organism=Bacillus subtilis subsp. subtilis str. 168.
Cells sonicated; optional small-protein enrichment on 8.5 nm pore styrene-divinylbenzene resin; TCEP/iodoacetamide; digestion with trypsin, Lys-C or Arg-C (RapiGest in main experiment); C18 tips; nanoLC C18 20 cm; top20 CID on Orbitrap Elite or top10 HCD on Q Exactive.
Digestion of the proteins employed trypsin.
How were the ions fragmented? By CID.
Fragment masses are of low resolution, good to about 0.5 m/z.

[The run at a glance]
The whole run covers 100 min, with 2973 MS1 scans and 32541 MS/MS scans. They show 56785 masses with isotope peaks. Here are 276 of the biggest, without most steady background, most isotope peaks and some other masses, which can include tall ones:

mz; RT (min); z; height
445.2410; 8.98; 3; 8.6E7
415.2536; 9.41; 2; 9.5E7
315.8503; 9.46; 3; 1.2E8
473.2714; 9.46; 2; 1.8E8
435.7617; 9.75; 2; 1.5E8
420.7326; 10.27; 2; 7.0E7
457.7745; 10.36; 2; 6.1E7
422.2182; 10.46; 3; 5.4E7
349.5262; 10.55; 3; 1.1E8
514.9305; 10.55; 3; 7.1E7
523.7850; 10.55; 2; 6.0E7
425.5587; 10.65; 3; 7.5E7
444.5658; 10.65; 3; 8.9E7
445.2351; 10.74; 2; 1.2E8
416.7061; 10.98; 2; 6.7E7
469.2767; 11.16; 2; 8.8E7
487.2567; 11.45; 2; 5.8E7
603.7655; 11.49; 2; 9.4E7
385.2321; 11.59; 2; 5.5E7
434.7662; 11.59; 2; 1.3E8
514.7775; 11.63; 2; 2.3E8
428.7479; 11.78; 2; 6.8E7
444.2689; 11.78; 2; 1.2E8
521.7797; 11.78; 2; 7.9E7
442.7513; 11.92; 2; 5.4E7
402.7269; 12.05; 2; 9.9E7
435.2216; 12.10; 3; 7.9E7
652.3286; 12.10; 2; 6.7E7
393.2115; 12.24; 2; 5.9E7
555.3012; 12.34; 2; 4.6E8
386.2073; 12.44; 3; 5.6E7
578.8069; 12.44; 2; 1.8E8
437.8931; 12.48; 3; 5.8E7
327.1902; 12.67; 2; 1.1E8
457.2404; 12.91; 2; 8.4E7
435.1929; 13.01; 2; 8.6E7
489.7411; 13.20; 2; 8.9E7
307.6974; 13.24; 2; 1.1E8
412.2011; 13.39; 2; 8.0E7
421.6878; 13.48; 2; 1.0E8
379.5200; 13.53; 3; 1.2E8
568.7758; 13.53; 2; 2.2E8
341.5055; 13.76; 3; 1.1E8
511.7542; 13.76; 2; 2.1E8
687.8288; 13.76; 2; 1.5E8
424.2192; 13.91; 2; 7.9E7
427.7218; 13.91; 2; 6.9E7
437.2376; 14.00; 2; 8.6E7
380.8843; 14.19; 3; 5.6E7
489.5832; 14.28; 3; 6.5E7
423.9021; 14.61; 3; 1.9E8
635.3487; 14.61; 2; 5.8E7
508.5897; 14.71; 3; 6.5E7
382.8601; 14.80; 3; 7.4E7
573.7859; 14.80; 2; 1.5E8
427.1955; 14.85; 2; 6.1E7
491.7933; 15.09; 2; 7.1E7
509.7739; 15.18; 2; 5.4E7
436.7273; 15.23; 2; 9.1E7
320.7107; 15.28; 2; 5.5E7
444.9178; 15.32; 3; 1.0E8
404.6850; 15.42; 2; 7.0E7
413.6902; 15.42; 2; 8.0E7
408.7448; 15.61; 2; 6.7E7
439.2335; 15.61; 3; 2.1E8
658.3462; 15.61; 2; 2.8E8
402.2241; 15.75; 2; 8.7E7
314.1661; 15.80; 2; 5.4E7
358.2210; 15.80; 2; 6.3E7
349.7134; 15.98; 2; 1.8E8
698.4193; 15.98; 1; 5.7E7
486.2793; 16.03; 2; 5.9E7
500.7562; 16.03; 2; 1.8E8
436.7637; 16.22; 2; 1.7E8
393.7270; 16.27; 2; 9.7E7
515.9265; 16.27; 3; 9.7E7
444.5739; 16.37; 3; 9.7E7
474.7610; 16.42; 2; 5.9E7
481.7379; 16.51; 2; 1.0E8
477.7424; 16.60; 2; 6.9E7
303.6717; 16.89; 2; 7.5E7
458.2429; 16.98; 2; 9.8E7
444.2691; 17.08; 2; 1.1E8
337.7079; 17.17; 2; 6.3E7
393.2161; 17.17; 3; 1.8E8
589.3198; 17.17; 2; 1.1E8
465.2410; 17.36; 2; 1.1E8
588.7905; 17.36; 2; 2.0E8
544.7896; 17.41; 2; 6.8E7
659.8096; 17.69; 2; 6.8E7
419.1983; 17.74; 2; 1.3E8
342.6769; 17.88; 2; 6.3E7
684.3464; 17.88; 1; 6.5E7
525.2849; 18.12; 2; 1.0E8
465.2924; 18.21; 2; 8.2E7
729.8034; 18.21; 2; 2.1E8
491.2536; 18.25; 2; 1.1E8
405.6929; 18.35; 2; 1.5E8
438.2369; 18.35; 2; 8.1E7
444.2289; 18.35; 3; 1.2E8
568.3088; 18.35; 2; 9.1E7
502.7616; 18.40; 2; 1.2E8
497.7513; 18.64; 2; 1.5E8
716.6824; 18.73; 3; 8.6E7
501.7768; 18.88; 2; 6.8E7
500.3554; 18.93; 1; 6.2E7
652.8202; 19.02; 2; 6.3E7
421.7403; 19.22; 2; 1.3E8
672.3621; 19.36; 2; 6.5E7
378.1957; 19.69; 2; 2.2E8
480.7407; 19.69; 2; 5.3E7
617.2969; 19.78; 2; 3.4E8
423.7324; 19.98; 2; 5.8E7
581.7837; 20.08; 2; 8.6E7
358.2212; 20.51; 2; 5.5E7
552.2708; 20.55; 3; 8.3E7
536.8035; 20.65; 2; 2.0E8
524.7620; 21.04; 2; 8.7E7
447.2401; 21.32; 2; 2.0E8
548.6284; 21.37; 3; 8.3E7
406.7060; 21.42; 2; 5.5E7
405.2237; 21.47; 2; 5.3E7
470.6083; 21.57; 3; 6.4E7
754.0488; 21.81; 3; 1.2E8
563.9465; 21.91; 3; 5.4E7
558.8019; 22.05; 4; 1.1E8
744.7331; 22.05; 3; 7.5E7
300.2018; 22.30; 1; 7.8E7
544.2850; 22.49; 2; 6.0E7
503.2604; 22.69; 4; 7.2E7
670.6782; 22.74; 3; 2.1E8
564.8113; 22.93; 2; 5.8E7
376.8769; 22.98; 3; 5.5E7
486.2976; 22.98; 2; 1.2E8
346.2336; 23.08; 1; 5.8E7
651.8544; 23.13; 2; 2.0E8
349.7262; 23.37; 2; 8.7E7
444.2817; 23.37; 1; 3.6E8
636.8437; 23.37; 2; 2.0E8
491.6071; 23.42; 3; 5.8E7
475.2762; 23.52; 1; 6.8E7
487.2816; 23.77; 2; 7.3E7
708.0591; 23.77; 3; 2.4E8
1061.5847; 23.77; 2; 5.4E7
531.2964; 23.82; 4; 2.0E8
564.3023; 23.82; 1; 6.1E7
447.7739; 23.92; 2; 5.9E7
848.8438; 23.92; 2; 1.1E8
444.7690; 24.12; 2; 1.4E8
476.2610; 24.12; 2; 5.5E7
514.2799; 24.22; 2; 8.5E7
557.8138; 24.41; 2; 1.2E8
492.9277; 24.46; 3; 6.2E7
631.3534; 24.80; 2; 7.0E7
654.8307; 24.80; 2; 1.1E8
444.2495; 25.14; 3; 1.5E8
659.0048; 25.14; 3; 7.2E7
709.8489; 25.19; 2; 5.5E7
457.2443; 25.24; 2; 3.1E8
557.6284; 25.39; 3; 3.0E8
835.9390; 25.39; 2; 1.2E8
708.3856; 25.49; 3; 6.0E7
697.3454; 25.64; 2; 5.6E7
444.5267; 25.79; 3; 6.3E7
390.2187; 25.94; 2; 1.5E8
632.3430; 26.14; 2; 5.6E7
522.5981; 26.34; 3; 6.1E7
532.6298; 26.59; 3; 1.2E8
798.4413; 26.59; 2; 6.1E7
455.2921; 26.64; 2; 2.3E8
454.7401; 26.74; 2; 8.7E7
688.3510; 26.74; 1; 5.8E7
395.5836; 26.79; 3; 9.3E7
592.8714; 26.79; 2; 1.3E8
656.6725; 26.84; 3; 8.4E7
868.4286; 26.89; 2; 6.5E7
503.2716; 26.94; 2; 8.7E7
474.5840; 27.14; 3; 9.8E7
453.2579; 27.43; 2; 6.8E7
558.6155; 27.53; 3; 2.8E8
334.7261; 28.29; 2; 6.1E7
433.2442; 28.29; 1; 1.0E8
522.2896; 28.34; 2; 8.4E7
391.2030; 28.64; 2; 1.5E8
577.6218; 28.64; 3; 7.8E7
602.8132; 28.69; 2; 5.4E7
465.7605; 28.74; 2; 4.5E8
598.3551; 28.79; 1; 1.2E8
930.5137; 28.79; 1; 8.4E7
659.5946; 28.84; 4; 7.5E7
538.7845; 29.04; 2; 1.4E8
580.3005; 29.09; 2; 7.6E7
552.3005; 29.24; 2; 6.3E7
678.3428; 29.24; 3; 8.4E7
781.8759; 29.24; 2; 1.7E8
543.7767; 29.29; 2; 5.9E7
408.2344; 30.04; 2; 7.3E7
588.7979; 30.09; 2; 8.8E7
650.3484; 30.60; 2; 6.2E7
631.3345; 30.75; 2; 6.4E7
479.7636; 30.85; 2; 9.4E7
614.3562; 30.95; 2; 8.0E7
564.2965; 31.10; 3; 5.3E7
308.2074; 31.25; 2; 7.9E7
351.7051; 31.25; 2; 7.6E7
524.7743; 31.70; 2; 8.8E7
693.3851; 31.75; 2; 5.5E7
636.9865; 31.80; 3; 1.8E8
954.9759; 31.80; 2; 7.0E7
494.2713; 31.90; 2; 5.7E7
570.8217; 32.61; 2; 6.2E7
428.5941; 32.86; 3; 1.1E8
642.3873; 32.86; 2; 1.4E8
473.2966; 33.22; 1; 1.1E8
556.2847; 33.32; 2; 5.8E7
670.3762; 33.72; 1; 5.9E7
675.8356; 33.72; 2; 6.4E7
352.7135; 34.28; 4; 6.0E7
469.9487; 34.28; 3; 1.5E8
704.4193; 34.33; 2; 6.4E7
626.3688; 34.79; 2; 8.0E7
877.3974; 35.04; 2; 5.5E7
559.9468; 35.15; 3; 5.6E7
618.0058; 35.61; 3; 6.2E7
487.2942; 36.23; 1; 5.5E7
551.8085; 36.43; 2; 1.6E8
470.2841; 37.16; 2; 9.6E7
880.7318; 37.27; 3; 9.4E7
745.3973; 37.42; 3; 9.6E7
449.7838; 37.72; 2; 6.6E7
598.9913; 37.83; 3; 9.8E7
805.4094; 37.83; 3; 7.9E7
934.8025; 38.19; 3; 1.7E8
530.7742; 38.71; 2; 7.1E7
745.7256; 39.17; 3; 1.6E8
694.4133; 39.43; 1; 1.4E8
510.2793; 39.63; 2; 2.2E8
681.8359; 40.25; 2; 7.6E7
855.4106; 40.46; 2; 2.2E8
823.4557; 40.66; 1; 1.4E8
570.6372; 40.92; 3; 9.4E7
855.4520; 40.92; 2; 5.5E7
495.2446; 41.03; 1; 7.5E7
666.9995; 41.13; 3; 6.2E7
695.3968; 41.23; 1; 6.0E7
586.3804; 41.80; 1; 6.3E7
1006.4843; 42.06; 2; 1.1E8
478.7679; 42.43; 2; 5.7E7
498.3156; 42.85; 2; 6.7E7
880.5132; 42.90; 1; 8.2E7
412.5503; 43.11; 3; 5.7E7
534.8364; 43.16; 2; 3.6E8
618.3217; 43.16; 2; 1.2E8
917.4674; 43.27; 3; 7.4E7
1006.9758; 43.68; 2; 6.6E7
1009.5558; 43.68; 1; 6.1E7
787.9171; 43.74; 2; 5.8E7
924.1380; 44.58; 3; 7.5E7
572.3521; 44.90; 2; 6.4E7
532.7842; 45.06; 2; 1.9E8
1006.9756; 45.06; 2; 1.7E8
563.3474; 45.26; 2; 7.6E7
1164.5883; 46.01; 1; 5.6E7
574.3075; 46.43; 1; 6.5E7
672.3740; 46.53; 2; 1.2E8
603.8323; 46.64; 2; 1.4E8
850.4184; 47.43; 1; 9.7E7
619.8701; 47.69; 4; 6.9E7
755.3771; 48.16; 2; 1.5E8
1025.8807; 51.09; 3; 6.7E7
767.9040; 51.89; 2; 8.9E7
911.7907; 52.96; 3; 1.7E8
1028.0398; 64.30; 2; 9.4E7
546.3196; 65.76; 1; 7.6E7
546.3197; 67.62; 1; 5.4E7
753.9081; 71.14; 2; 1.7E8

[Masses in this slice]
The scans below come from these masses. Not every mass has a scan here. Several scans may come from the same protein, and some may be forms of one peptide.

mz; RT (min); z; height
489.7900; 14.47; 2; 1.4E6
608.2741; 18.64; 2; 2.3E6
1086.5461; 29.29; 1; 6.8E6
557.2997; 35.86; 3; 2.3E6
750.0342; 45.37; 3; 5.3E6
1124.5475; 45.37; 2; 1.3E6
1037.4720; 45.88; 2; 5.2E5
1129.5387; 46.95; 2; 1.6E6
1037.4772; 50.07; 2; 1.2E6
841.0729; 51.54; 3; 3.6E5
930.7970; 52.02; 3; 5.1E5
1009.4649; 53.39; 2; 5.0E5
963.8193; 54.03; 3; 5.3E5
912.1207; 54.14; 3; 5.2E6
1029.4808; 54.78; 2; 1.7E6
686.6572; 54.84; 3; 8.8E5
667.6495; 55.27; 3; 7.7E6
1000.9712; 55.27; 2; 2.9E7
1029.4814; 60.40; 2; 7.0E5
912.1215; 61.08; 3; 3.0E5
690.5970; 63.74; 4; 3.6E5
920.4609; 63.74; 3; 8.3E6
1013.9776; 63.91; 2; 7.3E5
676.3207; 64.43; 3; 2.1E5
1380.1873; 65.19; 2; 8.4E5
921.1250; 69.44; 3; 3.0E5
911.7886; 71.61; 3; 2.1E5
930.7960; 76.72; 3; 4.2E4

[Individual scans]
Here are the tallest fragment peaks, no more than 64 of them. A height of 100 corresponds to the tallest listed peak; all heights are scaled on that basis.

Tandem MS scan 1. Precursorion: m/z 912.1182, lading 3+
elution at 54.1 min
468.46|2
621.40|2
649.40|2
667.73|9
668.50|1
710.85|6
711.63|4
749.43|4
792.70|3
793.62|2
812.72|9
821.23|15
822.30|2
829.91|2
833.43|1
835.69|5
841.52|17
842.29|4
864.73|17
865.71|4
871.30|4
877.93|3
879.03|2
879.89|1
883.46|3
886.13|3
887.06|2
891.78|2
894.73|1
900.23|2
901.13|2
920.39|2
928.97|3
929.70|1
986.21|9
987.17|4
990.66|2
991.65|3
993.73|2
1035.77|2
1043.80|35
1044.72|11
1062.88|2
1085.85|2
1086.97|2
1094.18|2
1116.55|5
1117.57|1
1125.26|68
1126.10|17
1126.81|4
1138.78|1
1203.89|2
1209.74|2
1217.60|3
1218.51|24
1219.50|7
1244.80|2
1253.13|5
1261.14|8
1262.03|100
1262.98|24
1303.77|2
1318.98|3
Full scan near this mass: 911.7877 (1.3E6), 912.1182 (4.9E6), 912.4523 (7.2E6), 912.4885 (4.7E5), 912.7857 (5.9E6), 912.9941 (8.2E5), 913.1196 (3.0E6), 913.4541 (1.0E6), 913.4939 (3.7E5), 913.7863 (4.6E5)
Shortlist:
1) VISWYDNESGYSN[+0.9840]RVVDLAAYIAK (confidence 80%)
Annotation:
667.73,y(12)++
710.85,y(13)++
749.43,y(7)
792.70,y(14)++
812.72,y(21)+++ or y(15)-NH3++
821.23,y(15)++
841.52,y(22)+++
864.73,y(16)++
928.97,y(17)++
986.21,y(18)++
1043.80,y(19)++
1125.26,y(20)++
1218.51,y(11) or y(21)++
1262.03,y(22)++

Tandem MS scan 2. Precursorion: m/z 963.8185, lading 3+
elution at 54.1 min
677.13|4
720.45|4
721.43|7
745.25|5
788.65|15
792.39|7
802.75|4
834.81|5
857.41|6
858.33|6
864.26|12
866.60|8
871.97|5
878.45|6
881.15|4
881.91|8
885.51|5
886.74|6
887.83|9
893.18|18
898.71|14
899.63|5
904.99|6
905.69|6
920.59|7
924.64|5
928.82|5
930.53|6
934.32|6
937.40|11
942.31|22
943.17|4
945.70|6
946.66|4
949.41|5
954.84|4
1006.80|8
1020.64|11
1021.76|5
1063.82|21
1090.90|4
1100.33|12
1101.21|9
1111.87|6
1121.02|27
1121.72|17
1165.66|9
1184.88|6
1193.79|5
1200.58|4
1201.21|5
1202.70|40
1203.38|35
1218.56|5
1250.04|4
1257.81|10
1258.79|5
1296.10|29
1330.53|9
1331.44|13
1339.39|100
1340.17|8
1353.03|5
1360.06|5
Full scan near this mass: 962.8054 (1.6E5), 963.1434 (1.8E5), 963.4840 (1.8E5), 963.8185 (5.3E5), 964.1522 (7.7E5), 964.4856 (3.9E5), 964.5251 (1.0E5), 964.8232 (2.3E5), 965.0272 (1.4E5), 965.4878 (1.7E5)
Shortlist:
1) VISWYDNESGYSNRVVDLAAYIAK[+27.9949]K (confidence 50%)
2) VISWYDNESGYSNRVVDLAAYIAKK[+27.9949] (confidence 15%)
The site of the modification is ambiguous.
Annotation for the leading candidate:
721.43,y(6)
788.65,y(14)++
792.39,y(7)
864.26,y(22)+++
878.45,b(7)
893.18,y(23)+++
898.71,y(16)++
905.69,y(8)
942.31,y(17)++
1020.64,y(9)
1021.76,y(9) M+1
1063.82,y(19)++
1121.02,y(20)++ or b(20)++
1202.70,y(21)++
1218.56,y(11)
1296.10,y(22)++
1339.39,y(23)++

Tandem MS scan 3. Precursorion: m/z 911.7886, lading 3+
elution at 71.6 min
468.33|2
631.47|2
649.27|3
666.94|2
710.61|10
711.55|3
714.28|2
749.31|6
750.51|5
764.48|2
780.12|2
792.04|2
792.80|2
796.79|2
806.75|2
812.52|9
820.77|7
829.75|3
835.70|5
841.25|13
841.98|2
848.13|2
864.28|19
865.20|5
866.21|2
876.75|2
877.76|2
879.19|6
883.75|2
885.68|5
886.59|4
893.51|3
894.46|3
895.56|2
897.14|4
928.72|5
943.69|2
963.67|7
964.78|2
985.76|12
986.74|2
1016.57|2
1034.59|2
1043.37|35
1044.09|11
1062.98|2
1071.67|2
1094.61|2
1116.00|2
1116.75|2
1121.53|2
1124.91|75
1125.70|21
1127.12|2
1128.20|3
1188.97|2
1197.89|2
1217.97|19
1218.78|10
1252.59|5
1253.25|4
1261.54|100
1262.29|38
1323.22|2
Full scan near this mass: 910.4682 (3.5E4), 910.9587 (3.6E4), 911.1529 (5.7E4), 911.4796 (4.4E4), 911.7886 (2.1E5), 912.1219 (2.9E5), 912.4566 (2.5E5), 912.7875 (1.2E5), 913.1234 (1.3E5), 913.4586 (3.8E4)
Shortlist:
1) VISWYDNESGYSNRVVDLAAYIAK (confidence 99%)
Annotation:
649.27,b(5)
710.61,y(13)++
764.48,b(6)
841.25,y(22)+++
864.28,y(8) or y(16)++
928.72,y(17)++
963.67,y(9)
964.78,y(9) M+1
985.76,y(18)++
1043.37,y(19)++
1124.91,y(20)++
1217.97,y(21)++
1261.54,y(22)++

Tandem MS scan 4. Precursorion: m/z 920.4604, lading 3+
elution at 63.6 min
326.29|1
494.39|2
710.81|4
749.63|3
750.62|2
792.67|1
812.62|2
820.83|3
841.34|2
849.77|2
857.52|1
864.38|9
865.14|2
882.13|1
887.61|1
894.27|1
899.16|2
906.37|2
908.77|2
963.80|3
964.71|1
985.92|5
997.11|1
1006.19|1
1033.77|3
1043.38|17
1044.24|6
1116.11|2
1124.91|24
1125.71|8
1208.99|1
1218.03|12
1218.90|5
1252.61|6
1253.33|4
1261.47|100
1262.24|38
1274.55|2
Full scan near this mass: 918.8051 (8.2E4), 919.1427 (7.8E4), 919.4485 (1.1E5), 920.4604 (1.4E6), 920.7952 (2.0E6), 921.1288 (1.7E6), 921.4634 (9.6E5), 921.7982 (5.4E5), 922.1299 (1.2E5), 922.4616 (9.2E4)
Relative to scan 3, the neutral mass is about 26.02 Da heavier. The peaks in common include scan 3's y(9), y(13)++, y(18)++, y(19)++, y(21)++ and y(22)++.
Shortlist:
1) [+26.0157]-VISWYDNESGYSNRVVDLAAYIAK (confidence 80%)
Annotation:
710.81,y(13)++
749.63,y(7)
820.83,y(15)++
849.77,b(14)++
864.38,y(16)++
963.80,y(9)
964.71,y(9) M+1
985.92,y(18)++
1033.77,b(8)
1043.38,y(19)++
1124.91,y(20)++ or b(20)-H2O++
1218.03,y(21)++
1261.47,y(22)++

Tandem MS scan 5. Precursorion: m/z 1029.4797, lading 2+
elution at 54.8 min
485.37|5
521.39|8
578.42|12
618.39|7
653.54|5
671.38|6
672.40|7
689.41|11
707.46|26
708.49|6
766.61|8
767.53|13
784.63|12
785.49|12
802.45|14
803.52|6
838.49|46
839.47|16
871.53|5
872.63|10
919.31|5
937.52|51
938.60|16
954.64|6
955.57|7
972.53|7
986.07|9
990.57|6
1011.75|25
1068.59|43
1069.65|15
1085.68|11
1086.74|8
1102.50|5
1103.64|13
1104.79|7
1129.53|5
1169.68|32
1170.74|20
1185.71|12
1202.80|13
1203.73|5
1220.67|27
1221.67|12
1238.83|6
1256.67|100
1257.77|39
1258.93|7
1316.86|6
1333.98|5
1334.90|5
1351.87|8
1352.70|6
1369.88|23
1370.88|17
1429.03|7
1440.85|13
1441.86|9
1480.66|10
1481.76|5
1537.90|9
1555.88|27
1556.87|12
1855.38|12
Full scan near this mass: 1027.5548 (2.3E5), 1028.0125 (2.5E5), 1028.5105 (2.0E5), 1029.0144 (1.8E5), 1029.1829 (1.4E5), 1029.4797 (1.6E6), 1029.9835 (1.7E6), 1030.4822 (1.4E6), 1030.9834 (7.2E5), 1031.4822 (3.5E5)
Shortlist:
1) NSSTIDALSTMVMEGSM[+57.0215]VK (confidence 60%)
2) NSSTIDALSTMVME[+57.0215]GSMVK (confidence 5%)
The site of the modification is ambiguous.
Annotation for the leading candidate:
485.37,b(5)-H2O
521.39,y(4)
578.42,y(5)
618.39,b(6)
671.38,b(7)-H2O
672.40,b(7)-NH3
689.41,b(7)
707.46,y(6)
708.49,y(6) M+1
784.63,b(8)-H2O
785.49,b(8)-NH3
802.45,b(8)
803.52,b(8) M+1
838.49,y(7)
839.47,y(7) M+1
871.53,b(9)-H2O
937.52,y(8)
938.60,y(8) M+1
990.57,b(10)
1068.59,y(9)
1069.65,y(9) M+1
1103.64,b(11)-H2O
1104.79,b(11)-H2O M+1
1169.68,y(10)
1170.74,y(10) M+1
1202.80,b(12)-H2O
1220.67,b(12)
1221.67,b(12) M+1
1256.67,y(11)
1257.77,y(11) M+1
1369.88,y(12)
1370.88,y(12) M+1
1440.85,y(13)
1441.86,y(13) M+1
1480.66,b(14)
1481.76,b(14) M+1
1537.90,b(15) or y(14)-H2O
1555.88,y(14)
1556.87,y(14) M+1

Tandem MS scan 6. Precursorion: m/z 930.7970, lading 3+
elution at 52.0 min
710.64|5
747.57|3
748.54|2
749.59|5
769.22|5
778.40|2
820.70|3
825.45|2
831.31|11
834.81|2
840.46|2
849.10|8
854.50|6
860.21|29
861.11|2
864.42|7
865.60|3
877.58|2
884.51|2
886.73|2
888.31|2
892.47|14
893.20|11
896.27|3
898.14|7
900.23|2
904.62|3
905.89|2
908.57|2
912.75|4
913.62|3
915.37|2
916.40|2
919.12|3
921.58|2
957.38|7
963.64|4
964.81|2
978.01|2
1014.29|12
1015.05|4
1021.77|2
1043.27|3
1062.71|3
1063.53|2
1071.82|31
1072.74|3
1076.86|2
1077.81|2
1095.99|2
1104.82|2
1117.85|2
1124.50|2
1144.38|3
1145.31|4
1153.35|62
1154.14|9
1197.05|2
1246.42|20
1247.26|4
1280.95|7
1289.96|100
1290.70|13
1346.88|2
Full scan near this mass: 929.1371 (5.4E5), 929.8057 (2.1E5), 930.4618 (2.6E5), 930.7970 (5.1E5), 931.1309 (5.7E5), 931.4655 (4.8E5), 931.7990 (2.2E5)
Shortlist: no confident match

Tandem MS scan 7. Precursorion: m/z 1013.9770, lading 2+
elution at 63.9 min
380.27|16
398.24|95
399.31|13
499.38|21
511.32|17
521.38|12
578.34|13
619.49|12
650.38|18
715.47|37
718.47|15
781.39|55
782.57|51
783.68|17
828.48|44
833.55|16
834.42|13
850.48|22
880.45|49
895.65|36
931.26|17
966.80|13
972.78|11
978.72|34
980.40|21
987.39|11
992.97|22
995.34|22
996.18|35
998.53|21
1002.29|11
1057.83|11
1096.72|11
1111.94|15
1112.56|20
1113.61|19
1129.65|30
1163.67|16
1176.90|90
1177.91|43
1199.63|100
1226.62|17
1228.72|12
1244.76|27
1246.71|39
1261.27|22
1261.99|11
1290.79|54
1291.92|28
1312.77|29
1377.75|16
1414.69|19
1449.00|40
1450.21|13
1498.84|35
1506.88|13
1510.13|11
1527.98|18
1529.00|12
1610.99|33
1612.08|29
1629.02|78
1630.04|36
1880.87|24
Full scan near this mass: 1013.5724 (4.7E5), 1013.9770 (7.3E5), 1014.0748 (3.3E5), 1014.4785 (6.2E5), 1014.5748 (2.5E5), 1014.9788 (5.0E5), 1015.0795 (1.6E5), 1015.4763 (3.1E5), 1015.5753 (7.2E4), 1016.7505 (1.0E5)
Shortlist:
1) [+26.0157]-NSSTIDALSTMVMEGSMVK (confidence 90%)
Annotation:
398.24,b(4)-H2O
511.32,b(5)-H2O
521.38,y(5)
650.38,y(6)
715.47,b(7)
781.39,y(7)
828.48,b(8)
880.45,y(8)
998.53,b(10)-H2O
1112.56,y(10)
1129.65,b(11)-H2O
1199.63,y(11)
1228.72,b(12)-H2O
1246.71,b(12)
1312.77,y(12)
1377.75,b(13)
1498.84,y(14)
1506.88,b(14)
1880.87,b(18)

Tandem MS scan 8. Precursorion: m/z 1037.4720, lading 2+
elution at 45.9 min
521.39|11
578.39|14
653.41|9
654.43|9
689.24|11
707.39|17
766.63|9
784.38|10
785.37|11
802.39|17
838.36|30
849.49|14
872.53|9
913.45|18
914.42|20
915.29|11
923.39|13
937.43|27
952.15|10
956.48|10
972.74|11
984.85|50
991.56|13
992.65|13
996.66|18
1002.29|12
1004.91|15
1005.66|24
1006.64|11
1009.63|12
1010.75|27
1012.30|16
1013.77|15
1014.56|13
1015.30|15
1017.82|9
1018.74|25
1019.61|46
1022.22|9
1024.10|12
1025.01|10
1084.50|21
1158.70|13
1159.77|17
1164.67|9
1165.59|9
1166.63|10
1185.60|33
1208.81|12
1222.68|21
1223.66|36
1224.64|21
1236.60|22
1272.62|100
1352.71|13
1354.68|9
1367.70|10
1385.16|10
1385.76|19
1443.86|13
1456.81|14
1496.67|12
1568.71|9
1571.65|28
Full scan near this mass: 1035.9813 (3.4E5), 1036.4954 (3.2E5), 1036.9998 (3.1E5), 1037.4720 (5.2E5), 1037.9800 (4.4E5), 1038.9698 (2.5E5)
Shortlist:
1) NSSTIDALSTM[+15.9949]VMEGSM[+57.0215]VK (confidence 35%)
Annotation:
521.39,y(4)
578.39,y(5)
689.24,b(7)
707.39,y(6)
784.38,b(8)-H2O
785.37,b(8)-NH3
802.39,b(8)
838.36,y(7)
937.43,y(8)
1084.50,y(9)
1185.60,y(10)
1236.60,b(12)
1272.62,y(11)
1367.70,b(13) or y(12)-H2O
1385.76,y(12)
1456.81,y(13)
1496.67,b(14)
1571.65,y(14)

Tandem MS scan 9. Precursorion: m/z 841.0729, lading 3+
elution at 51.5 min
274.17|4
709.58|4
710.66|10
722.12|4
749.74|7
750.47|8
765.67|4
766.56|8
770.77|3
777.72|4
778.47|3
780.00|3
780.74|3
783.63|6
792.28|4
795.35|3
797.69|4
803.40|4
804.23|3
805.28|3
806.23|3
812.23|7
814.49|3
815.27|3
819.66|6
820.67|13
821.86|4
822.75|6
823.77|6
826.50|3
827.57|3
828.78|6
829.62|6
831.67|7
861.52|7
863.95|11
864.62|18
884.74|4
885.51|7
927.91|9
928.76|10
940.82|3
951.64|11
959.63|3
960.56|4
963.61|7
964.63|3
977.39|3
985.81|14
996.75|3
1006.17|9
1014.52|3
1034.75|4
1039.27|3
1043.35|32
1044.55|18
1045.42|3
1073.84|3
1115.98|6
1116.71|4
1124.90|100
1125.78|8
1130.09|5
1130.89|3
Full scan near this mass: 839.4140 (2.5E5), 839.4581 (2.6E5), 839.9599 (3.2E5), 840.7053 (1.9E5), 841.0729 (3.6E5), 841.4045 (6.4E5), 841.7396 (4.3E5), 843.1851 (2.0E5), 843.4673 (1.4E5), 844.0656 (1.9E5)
Compared with scan 3, this peptide measures about 212.15 Da lighter. The peaks in common include that scan's y(9), y(13)++, y(17)++, y(18)++, y(19)++ and y(20)++.
Shortlist:
1) SWYDNESGYSNRVVDLAAYIAK (confidence 99%)
Annotation:
274.17,b(2)
710.66,y(13)++
750.47,y(20)+++
780.00,b(13)++
792.28,y(14)++
795.35,b(6)
820.67,y(15)++ or b(14)-H2O++
829.62,b(14)++
863.95,y(16)++
864.62,y(8)
928.76,y(17)++
963.61,y(9)
964.63,y(9) M+1
985.81,y(18)++
1014.52,b(18)++
1043.35,y(19)++
1124.90,y(20)++

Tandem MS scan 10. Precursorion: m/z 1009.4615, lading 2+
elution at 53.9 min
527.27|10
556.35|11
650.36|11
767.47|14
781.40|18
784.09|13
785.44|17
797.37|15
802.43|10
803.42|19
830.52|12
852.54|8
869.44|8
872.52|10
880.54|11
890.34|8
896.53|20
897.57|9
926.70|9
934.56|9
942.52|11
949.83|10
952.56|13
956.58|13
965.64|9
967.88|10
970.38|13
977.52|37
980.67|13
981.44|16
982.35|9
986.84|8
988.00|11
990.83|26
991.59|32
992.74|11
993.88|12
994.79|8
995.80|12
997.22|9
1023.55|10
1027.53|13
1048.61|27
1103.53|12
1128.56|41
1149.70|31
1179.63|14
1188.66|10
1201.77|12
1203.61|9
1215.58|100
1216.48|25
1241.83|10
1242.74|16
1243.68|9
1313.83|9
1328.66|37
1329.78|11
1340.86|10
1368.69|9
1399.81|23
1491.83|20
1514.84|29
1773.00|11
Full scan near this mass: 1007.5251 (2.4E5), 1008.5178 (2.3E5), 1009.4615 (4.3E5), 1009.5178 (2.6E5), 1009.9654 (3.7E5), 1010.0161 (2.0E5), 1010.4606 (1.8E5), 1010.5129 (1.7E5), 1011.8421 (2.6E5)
Shortlist:
1) N[+0.9840]SSTIDALSTMVM[+15.9949]EGSMVK (confidence 85%)
2) N[+0.9840]SSTIDALSTM[+15.9949]VMEGSMVK (confidence 5%)
The site of the modification is ambiguous.
Annotation for the leading candidate:
650.36,y(6)
785.44,b(8)-H2O
797.37,y(7)
803.42,b(8)
872.52,b(9)-H2O
890.34,b(9)
896.53,y(8)
897.57,y(8) M+1
991.59,b(10)
992.74,b(10) M+1
1027.53,y(9)
1128.56,y(10)
1203.61,b(12)-H2O
1215.58,y(11)
1216.48,y(11) M+1
1328.66,y(12)
1329.78,y(12) M+1
1368.69,b(13)
1399.81,y(13)
1514.84,y(14)

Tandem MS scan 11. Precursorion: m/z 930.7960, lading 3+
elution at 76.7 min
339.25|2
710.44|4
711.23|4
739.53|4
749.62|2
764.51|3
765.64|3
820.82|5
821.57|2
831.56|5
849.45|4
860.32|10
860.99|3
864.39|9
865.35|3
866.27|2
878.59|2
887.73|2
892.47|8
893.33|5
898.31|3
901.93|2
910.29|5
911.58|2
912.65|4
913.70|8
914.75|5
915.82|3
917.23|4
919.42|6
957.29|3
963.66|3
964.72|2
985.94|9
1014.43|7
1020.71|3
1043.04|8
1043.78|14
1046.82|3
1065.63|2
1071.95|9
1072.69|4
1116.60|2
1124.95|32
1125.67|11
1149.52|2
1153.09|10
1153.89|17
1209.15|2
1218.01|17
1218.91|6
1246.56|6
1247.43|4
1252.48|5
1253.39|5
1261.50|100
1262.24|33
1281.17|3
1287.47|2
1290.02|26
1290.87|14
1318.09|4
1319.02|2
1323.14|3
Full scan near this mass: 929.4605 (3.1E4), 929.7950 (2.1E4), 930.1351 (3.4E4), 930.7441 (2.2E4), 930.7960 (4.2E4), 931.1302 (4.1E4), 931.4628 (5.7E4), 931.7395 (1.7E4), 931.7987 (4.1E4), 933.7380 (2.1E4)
Shortlist: unassigned

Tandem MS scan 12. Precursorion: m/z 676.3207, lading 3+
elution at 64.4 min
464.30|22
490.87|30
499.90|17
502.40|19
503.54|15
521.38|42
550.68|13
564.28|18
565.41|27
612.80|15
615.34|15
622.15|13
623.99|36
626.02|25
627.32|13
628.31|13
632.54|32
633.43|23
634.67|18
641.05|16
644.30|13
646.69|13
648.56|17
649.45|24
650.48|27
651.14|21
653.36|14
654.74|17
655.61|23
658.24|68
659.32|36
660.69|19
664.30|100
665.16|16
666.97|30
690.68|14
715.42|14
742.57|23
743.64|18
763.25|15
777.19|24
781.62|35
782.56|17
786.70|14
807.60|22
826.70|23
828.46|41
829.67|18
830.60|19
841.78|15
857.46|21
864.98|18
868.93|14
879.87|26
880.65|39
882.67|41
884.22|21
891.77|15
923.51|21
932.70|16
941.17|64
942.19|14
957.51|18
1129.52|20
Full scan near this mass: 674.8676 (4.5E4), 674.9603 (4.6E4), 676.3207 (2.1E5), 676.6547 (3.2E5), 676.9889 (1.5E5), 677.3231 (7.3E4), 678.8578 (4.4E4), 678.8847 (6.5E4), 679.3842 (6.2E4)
Shortlist:
1) [+26.0157]-NSSTIDALSTMVMEGSMVK (confidence 35%)
Annotation:
464.30,y(4)
521.38,y(5)
623.99,b(12)++
644.30,b(6)
650.48,y(6)
715.42,b(7)
781.62,y(7)
828.46,b(8)
880.65,y(8)
882.67,b(17)-H2O++
891.77,b(17)++ or y(17)-H2O++
941.17,b(18)++

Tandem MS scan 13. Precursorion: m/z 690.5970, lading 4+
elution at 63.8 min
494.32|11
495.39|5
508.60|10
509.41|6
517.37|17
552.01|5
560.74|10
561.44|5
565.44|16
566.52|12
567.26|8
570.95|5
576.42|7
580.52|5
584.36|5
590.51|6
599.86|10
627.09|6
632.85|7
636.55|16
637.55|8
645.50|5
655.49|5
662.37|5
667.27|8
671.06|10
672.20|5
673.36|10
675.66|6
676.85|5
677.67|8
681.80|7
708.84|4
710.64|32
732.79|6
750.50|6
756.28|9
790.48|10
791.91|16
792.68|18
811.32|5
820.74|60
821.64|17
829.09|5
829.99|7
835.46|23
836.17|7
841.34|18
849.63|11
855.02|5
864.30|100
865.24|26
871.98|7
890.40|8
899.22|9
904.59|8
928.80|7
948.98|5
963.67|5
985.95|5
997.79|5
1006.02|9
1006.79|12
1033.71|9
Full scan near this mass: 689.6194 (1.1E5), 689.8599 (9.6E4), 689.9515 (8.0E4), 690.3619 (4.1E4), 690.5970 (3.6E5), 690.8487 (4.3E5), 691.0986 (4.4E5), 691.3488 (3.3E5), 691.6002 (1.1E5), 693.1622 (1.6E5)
Relative to scan 3, the neutral mass is about 26.01 Da heavier. The peaks in common include scan 3's y(9) and y(13)++. Moved by the same mass: that scan's b(6) to 790.48.
Shortlist:
1) [+26.0157]-VISWYDNESGYSNRVVDLAAYIAK (confidence 75%)
Annotation:
494.32,y(4)
565.44,y(5)
636.55,y(6)
637.55,y(6) M+1
667.27,y(12)++
710.64,y(13)++
790.48,b(6)
791.91,y(14)++
820.74,y(15)++
849.63,b(14)++
864.30,y(16)++
899.22,b(15)++
904.59,b(7)
963.67,y(9)
1006.02,b(17)++
1033.71,b(8)

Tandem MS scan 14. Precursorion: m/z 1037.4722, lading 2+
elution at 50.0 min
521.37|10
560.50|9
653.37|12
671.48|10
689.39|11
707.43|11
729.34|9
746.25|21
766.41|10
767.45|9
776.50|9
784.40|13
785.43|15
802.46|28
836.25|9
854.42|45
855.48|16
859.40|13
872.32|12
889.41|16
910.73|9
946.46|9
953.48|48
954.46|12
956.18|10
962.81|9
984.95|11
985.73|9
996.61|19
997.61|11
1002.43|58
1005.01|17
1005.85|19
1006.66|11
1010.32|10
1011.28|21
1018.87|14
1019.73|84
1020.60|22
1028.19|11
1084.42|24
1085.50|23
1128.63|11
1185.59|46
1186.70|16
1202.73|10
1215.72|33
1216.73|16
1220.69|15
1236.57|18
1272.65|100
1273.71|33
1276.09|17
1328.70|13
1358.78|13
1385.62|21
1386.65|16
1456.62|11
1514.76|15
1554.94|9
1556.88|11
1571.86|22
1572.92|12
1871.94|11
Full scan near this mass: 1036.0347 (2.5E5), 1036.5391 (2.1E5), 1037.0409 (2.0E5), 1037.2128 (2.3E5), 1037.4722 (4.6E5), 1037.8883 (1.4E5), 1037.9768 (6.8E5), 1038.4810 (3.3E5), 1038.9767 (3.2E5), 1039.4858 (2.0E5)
Shortlist:
1) NSSTIDALSTMVM[+15.9949]E[+57.0215]GSMVK (confidence 20%)
2) NSSTIDALSTMVM[+15.9949]EGSM[+57.0215]VK (confidence 15%)
The site of the modification is ambiguous.
Annotation for the leading candidate:
521.37,y(5)
689.39,b(7)
707.43,y(6)
784.40,b(8)-H2O
785.43,b(8)-NH3
802.46,b(8)
854.42,y(7)
855.48,y(7) M+1
889.41,b(9)
953.48,y(8)
954.46,y(8) M+1
1084.42,y(9)
1185.59,y(10)
1186.70,y(10) M+1
1220.69,b(12)
1272.65,y(11)
1273.71,y(11) M+1
1385.62,y(12)
1386.65,y(12) M+1
1456.62,y(13)
1571.86,y(14)
1572.92,y(14) M+1

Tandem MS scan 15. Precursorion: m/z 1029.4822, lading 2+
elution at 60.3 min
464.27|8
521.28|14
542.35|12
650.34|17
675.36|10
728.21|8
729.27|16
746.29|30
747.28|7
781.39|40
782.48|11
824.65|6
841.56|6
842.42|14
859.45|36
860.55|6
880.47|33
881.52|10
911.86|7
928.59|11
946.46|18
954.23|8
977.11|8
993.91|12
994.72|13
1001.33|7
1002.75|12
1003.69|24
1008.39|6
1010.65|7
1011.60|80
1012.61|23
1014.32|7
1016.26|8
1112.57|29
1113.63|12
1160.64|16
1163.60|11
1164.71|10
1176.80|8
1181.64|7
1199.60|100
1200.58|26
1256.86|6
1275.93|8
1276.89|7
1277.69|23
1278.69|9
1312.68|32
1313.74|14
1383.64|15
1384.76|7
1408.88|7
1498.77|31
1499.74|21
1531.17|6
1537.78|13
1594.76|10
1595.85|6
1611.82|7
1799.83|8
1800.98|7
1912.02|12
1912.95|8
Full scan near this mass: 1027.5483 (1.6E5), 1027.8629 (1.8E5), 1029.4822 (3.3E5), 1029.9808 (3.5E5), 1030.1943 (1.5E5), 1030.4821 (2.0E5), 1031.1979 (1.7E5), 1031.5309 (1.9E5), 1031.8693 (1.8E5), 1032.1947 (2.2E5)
Relative to scan 7, the neutral mass is about 31.01 Da heavier. Shared peaks include scan 7's y(5), y(6), y(7), y(8), y(10), y(11), y(12) and y(14). Shifted by that mass: that scan's b(7) to 746.29, b(8) to 859.45, b(12) to 1277.69, b(13) to 1408.88, b(14) to 1537.78.
Shortlist:
1) [+57.0215]-NSSTIDALSTMVMEGSMVK (confidence 70%)
Annotation:
464.27,y(4)
521.28,y(5)
542.35,b(5)-H2O
650.34,y(6)
675.36,b(6)
729.27,b(7)-NH3
746.29,b(7)
747.28,b(7) M+1
781.39,y(7)
782.48,y(7) M+1
841.56,b(8)-H2O
842.42,b(8)-NH3
859.45,b(8)
860.55,b(8) M+1
880.47,y(8)
881.52,y(8) M+1
946.46,b(9)
1011.60,y(9)
1012.61,y(9) M+1
1112.57,y(10)
1113.63,y(10) M+1
1160.64,b(11)-H2O
1181.64,y(11)-H2O
1199.60,y(11)
1200.58,y(11) M+1
1277.69,b(12)
1278.69,b(12) M+1
1312.68,y(12)
1313.74,y(12) M+1
1383.64,y(13)
1384.76,y(13) M+1
1408.88,b(13)
1498.77,y(14)
1499.74,y(14) M+1
1537.78,b(14)
1594.76,b(15)
1595.85,b(15) M+1
1611.82,y(15)
1799.83,y(17)
1800.98,y(17) M+1
1912.02,b(18)
1912.95,b(18) M+1

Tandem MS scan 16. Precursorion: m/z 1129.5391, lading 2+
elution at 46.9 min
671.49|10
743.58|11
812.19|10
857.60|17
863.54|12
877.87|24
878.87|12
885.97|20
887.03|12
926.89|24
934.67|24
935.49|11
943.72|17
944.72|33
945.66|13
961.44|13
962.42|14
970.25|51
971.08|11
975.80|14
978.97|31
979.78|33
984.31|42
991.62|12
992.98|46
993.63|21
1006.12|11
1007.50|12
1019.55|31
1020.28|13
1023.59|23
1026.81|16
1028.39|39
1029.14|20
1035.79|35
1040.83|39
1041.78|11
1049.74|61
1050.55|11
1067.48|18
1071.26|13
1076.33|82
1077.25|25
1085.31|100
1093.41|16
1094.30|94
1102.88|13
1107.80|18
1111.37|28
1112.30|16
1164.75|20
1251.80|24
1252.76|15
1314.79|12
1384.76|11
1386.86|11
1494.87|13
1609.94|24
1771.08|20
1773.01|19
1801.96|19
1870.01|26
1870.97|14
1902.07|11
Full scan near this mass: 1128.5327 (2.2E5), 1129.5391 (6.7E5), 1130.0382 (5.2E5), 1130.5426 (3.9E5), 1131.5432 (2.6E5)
Shortlist:
1) VISWYDNESGYSNRVVDLAA (confidence 99%)
Annotation:
743.58,y(7)
857.60,y(8)
944.72,y(9)
945.66,y(9) M+1
992.98,b(17)++
1007.50,b(8)
1023.59,y(18)++
1049.74,b(18)++
1085.31,b(19)++
1107.80,y(10)
1164.75,y(11)
1251.80,y(12)
1252.76,y(12) M+1
1314.79,b(11)
1384.76,b(12)-NH3
1494.87,y(14)
1609.94,y(15)
1771.08,b(15)
1773.01,y(16)
1870.01,b(16)
1870.97,b(16) M+1

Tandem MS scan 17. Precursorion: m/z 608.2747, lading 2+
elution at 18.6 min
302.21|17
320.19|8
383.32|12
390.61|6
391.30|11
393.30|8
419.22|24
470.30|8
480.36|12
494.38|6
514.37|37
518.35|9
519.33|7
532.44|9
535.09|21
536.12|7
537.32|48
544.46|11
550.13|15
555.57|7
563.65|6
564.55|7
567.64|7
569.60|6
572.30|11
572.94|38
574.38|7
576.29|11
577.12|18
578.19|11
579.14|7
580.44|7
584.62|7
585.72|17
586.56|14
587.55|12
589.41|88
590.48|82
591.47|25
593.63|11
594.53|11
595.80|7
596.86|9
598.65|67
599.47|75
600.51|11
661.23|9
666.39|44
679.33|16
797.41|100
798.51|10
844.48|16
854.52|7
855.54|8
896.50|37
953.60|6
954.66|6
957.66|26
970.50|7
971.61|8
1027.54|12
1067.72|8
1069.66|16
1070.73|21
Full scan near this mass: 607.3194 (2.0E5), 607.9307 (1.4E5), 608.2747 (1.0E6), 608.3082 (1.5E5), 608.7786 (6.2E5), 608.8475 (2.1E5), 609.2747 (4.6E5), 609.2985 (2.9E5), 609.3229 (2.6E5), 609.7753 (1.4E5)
Relative to scan 10, the neutral mass is about 802.37 Da lighter. The peaks in common include that scan's y(7), y(8) and y(9).
Shortlist:
1) STMVMEGSM[+15.9949]VK (confidence 99%)
Annotation:
302.21,b(3)-H2O
320.19,b(3)
391.30,a(4)
393.30,y(3)
419.22,b(4)
480.36,y(4)
514.37,y(9)++
537.32,y(5)
599.47,precursor-H2O++
661.23,b(6)-H2O
666.39,y(6)
679.33,b(6)
797.41,y(7)
798.51,y(7) M+1
896.50,y(8)
970.50,b(9)
1027.54,y(9)

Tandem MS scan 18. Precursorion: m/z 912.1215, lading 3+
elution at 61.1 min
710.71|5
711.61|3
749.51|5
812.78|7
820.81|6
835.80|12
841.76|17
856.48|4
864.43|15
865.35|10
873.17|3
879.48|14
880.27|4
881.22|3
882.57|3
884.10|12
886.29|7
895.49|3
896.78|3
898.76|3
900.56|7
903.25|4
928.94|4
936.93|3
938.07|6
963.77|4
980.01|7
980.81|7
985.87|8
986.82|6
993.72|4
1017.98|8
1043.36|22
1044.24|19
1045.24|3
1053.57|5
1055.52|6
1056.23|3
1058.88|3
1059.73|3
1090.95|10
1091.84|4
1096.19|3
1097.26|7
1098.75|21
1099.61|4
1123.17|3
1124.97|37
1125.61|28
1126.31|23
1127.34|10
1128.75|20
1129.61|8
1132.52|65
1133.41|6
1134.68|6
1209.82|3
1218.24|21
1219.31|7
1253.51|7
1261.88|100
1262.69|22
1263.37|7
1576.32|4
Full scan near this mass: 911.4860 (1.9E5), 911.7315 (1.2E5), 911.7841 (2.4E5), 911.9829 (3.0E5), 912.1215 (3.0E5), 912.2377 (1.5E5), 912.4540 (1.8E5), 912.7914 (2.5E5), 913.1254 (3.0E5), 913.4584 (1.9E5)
Against scan 3, this peptide measures about 1.00 Da heavier. Recurring here: scan 3's y(17)++, y(18)++, y(19)++, y(20)++, y(21)++ and y(22)++.
Shortlist:
1) VISWYDNESGYSN[+0.9840]RVVDLAAYIAK (confidence 60%)
2) VISWYDN[+0.9840]ESGYSNRVVDLAAYIAK (confidence 10%)
The site of the modification is ambiguous.
Annotation for the leading candidate:
749.51,y(7)
841.76,y(22)+++
864.43,y(8) or y(16)++
879.48,y(23)+++
928.94,y(17)++
985.87,y(18)++
1043.36,y(19)++
1124.97,y(20)++
1218.24,y(21)++
1261.88,y(22)++

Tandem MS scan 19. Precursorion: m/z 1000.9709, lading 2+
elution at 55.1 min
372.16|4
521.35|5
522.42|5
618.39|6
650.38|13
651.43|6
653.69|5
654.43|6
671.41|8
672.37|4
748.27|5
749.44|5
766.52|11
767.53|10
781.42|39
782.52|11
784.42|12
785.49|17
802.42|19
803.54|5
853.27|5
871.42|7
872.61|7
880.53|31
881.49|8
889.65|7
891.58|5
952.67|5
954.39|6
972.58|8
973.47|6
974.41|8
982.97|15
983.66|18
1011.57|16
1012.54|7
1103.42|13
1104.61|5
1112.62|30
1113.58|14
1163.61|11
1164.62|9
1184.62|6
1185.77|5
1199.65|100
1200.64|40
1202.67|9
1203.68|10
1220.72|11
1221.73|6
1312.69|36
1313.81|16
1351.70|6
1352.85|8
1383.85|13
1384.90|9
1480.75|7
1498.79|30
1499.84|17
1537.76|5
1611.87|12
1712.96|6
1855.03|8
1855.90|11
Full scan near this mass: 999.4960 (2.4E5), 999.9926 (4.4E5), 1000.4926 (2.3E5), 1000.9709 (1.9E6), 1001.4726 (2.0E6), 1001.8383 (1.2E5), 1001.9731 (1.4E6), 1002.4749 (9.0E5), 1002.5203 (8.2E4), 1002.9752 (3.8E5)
Relative to scan 7, this peptide measures about 26.01 Da lighter. Shared peaks include that scan's y(5), y(6), y(7), y(8), y(10), y(11), y(12) and y(14). Shifted by that mass: scan 7's b(8) to 802.42, b(12) to 1220.72, b(13) to 1351.70, b(18) to 1855.03.
Shortlist:
1) NSSTIDALSTMVMEGSMVK (confidence 99%)
Annotation:
372.16,b(4)-H2O
521.35,y(5)
618.39,b(6)
650.38,y(6)
651.43,y(6) M+1
671.41,b(7)-H2O
781.42,y(7)
782.52,y(7) M+1
784.42,b(8)-H2O
785.49,b(8)-NH3
802.42,b(8)
803.54,b(8) M+1
871.42,b(9)-H2O
880.53,y(8)
881.49,y(8) M+1
889.65,b(9)
891.58,y(17)-H2O++
972.58,b(10)-H2O
1011.57,y(9)
1012.54,y(9) M+1
1112.62,y(10)
1113.58,y(10) M+1
1199.65,y(11)
1200.64,y(11) M+1
1202.67,b(12)-H2O
1203.68,b(12)-NH3
1220.72,b(12)
1221.73,b(12) M+1
1312.69,y(12)
1313.81,y(12) M+1
1351.70,b(13)
1383.85,y(13)
1384.90,y(13) M+1
1498.79,y(14)
1499.84,y(14) M+1
1537.76,b(15)
1611.87,y(15)
1712.96,y(16)
1855.03,b(18)

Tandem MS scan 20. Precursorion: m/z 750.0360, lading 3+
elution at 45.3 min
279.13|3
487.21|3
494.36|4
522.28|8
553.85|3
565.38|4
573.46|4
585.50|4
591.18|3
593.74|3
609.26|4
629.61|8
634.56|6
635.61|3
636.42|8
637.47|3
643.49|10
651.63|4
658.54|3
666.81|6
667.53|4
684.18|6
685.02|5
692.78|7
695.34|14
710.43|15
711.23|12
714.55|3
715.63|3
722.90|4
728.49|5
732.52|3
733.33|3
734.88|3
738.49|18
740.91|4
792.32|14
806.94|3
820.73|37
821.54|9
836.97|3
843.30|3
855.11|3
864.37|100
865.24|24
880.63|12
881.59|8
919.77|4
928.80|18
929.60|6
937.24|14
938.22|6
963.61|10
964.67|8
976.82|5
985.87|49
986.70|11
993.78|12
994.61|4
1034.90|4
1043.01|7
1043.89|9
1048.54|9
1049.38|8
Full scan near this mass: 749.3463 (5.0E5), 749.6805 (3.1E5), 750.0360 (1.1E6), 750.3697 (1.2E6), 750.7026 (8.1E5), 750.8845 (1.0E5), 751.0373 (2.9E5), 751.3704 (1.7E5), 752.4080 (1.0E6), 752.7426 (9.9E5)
Compared with scan 9, the neutral mass is about 273.11 Da lighter. Shared peaks include scan 9's y(9), y(13)++, y(14)++, y(17)++ and y(18)++. Shifted by that mass, divided by the ion's charge: scan 9's b(6) to 522.28 (b(4) here), b(13)++ to 643.49 (b(11)++ here).
Shortlist:
1) YDNESGYSNRVVDLAAYIAK (confidence 99%)
Annotation:
279.13,b(2)
494.36,y(4)
522.28,b(4)
565.38,y(5)
593.74,b(10)++
609.26,b(5)
636.42,y(6)
637.47,y(6) M+1
643.49,b(11)++
710.43,y(13)++
732.52,y(7)-NH3
792.32,y(14)++
806.94,b(14)++
820.73,y(15)++
864.37,y(8) or y(16)++
928.80,y(17)++
963.61,y(9)
964.67,y(9) M+1
985.87,y(18)++

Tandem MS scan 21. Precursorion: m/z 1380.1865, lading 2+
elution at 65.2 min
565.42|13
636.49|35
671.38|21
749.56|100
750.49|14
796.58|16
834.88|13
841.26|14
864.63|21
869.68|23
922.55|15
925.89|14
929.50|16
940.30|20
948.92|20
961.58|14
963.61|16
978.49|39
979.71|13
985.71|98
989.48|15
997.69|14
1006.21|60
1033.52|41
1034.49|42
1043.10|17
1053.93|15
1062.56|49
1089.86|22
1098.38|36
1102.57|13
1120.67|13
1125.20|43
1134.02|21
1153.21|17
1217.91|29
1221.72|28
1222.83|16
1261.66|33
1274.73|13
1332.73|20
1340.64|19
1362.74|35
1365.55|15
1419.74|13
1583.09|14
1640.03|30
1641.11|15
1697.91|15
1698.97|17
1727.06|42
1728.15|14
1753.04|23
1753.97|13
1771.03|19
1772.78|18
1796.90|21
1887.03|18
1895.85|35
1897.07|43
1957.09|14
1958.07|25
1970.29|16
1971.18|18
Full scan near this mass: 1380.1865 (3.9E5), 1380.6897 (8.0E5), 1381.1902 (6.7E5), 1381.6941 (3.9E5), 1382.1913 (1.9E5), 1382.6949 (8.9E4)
Against scan 3, the neutral mass is about 26.01 Da heavier. Recurring here: scan 3's y(9), y(18)++, y(19)++ and y(21)++.
Shortlist:
1) [+26.0157]-VISWYDNESGYSNRVVDLAAYIAK (confidence 85%)
Annotation:
565.42,y(5)
636.49,y(6)
749.56,y(7)
750.49,y(7) M+1
864.63,y(8)
963.61,y(9)
985.71,y(18)++
1006.21,b(17)++
1033.52,b(8)
1043.10,y(19)++
1062.56,y(10)
1098.38,b(19)++
1102.57,b(9)-H2O
1120.67,b(9)
1217.91,y(21)++
1332.73,y(12)
1340.64,b(11)
1419.74,y(13)
1583.09,y(14)
1640.03,y(15)
1641.11,y(15) M+1
1697.91,b(14)
1698.97,b(14) M+1
1727.06,y(16)
1728.15,y(16) M+1
1796.90,b(15)
1895.85,b(16)
1970.29,y(18)
1971.18,y(18) M+1

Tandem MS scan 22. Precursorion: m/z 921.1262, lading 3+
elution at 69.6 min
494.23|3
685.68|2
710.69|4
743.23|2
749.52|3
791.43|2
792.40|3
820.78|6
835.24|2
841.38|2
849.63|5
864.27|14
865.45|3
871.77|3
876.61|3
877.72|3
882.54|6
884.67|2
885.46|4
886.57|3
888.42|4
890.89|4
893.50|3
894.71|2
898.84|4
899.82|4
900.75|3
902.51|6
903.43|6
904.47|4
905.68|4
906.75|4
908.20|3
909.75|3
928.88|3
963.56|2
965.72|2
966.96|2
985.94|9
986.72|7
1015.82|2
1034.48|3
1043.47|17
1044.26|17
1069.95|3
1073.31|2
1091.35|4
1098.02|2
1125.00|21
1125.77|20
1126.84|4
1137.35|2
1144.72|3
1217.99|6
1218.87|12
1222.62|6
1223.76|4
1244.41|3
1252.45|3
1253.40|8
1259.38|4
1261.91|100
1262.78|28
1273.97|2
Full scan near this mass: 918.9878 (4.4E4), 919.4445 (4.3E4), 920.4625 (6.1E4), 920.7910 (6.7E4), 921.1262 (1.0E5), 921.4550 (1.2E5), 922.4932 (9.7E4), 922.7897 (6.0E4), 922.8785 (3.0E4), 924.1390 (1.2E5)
Against scan 3, this peptide measures about 28.01 Da heavier. Shared peaks include scan 3's y(9), y(13)++, y(18)++, y(19)++ and y(20)++.
Shortlist:
1) [+27.9949]-VISWYDNESGYSNRVVDLAAYIAK (confidence 80%)
Annotation:
710.69,y(13)++
749.52,y(7)
864.27,y(16)++
963.56,y(9)
985.94,y(18)++
1043.47,y(19)++
1125.00,y(20)++
1218.87,y(11)

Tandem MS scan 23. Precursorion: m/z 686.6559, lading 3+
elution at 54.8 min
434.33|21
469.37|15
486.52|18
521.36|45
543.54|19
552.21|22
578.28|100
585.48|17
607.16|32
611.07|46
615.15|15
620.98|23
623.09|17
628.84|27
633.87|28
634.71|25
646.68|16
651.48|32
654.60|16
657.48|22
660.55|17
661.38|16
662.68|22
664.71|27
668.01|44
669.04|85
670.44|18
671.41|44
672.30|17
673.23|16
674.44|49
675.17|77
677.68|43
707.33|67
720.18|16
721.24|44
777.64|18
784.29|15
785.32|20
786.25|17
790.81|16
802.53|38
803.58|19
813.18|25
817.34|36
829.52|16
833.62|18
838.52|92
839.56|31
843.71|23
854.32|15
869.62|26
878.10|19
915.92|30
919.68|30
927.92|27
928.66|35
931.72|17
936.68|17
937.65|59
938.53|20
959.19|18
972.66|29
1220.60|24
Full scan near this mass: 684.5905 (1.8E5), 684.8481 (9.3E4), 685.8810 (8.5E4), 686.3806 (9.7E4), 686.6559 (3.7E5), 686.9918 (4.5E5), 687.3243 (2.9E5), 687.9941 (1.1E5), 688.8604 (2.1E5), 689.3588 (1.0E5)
Against scan 19, the neutral mass is about 57.02 Da heavier. The peaks in common include that scan's b(8) and b(12). Shifted by that mass: that scan's y(5) to 578.28, y(6) to 707.33, y(7) to 838.52, y(8) to 937.65.
Shortlist:
1) NSSTIDALSTMVMEGSM[+57.0215]VK (confidence 60%)
2) NSSTIDALSTMVMEGSMVK[+57.0215] (confidence 5%)
3) NSSTIDALSTMVME[+57.0215]GSMVK (confidence 5%)
The site of the modification is ambiguous.
Annotation for the leading candidate:
434.33,y(3)
469.37,y(8)++
521.36,y(4)
578.28,y(5)
585.48,y(10)++
611.07,b(12)++
628.84,y(11)++
671.41,b(7)-H2O
672.30,b(7)-H2O M+1
707.33,y(6)
721.24,y(13)++
802.53,b(8)
803.58,b(8) M+1
813.18,b(16)++
838.52,y(7)
839.56,y(7) M+1
937.65,y(8)
938.53,y(8) M+1
972.66,y(18)++
1220.60,b(12)

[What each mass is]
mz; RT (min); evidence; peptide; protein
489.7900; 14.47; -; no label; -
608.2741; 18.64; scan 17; STMVMEGSM[+15.9949]VK; gapA
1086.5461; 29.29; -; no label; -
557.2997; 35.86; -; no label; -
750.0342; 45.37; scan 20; YDNESGYSNRVVDLAAYIAK; gapA
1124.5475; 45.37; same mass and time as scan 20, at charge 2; YDNESGYSNRVVDLAAYIAK; gapA
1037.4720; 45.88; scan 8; NSSTIDALSTM[+15.9949]VMEGSM[+57.0215]VK (only a guess); gapA, if the peptide is right
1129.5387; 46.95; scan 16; VISWYDNESGYSNRVVDLAA; gapA
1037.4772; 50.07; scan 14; NSSTIDALSTMVM[+15.9949]E[+57.0215]GSMVK (only a guess); gapA, if the peptide is right
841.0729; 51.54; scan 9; SWYDNESGYSNRVVDLAAYIAK; gapA
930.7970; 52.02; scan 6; no label; -
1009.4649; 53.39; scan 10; N[+0.9840]SSTIDALSTMVM[+15.9949]EGSMVK (site uncertain); gapA
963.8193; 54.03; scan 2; VISWYDNESGYSNRVVDLAAYIAK[+27.9949]K (uncertain); gapA, if the peptide is right
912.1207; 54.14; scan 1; VISWYDNESGYSN[+0.9840]RVVDLAAYIAK (uncertain); gapA, if the peptide is right
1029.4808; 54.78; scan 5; NSSTIDALSTMVMEGSM[+57.0215]VK (uncertain); gapA, if the peptide is right
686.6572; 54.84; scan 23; NSSTIDALSTMVMEGSM[+57.0215]VK (uncertain); gapA, if the peptide is right
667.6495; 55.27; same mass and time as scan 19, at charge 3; NSSTIDALSTMVMEGSMVK; gapA
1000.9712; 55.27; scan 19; NSSTIDALSTMVMEGSMVK; gapA
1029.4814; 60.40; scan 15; [+57.0215]-NSSTIDALSTMVMEGSMVK (uncertain); gapA, if the peptide is right
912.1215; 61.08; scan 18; VISWYDNESGYSN[+0.9840]RVVDLAAYIAK (uncertain); gapA, if the peptide is right
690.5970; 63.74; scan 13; [+26.0157]-VISWYDNESGYSNRVVDLAAYIAK (uncertain); gapA, if the peptide is right
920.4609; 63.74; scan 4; [+26.0157]-VISWYDNESGYSNRVVDLAAYIAK (uncertain); gapA, if the peptide is right
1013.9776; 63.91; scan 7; [+26.0157]-NSSTIDALSTMVMEGSMVK; gapA
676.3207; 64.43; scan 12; [+26.0157]-NSSTIDALSTMVMEGSMVK (only a guess); gapA, if the peptide is right
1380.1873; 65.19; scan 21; [+26.0157]-VISWYDNESGYSNRVVDLAAYIAK; gapA
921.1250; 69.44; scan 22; [+27.9949]-VISWYDNESGYSNRVVDLAAYIAK (uncertain); gapA, if the peptide is right
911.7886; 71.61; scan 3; VISWYDNESGYSNRVVDLAAYIAK; gapA
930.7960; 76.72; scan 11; no label; -

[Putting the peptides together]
- Scans 3, 7, 9, 10, 16, 17, 19, 20 and 21: 6 peptides of Glyceraldehyde-3-phosphate dehydrogenase 1 (gapA, P09124). These scans cover residues 290-332 of its 335 residues. Scans 1, 2, 4, 5, 8, 12, 13, 14, 15, 18, 22 and 23 may belong here too.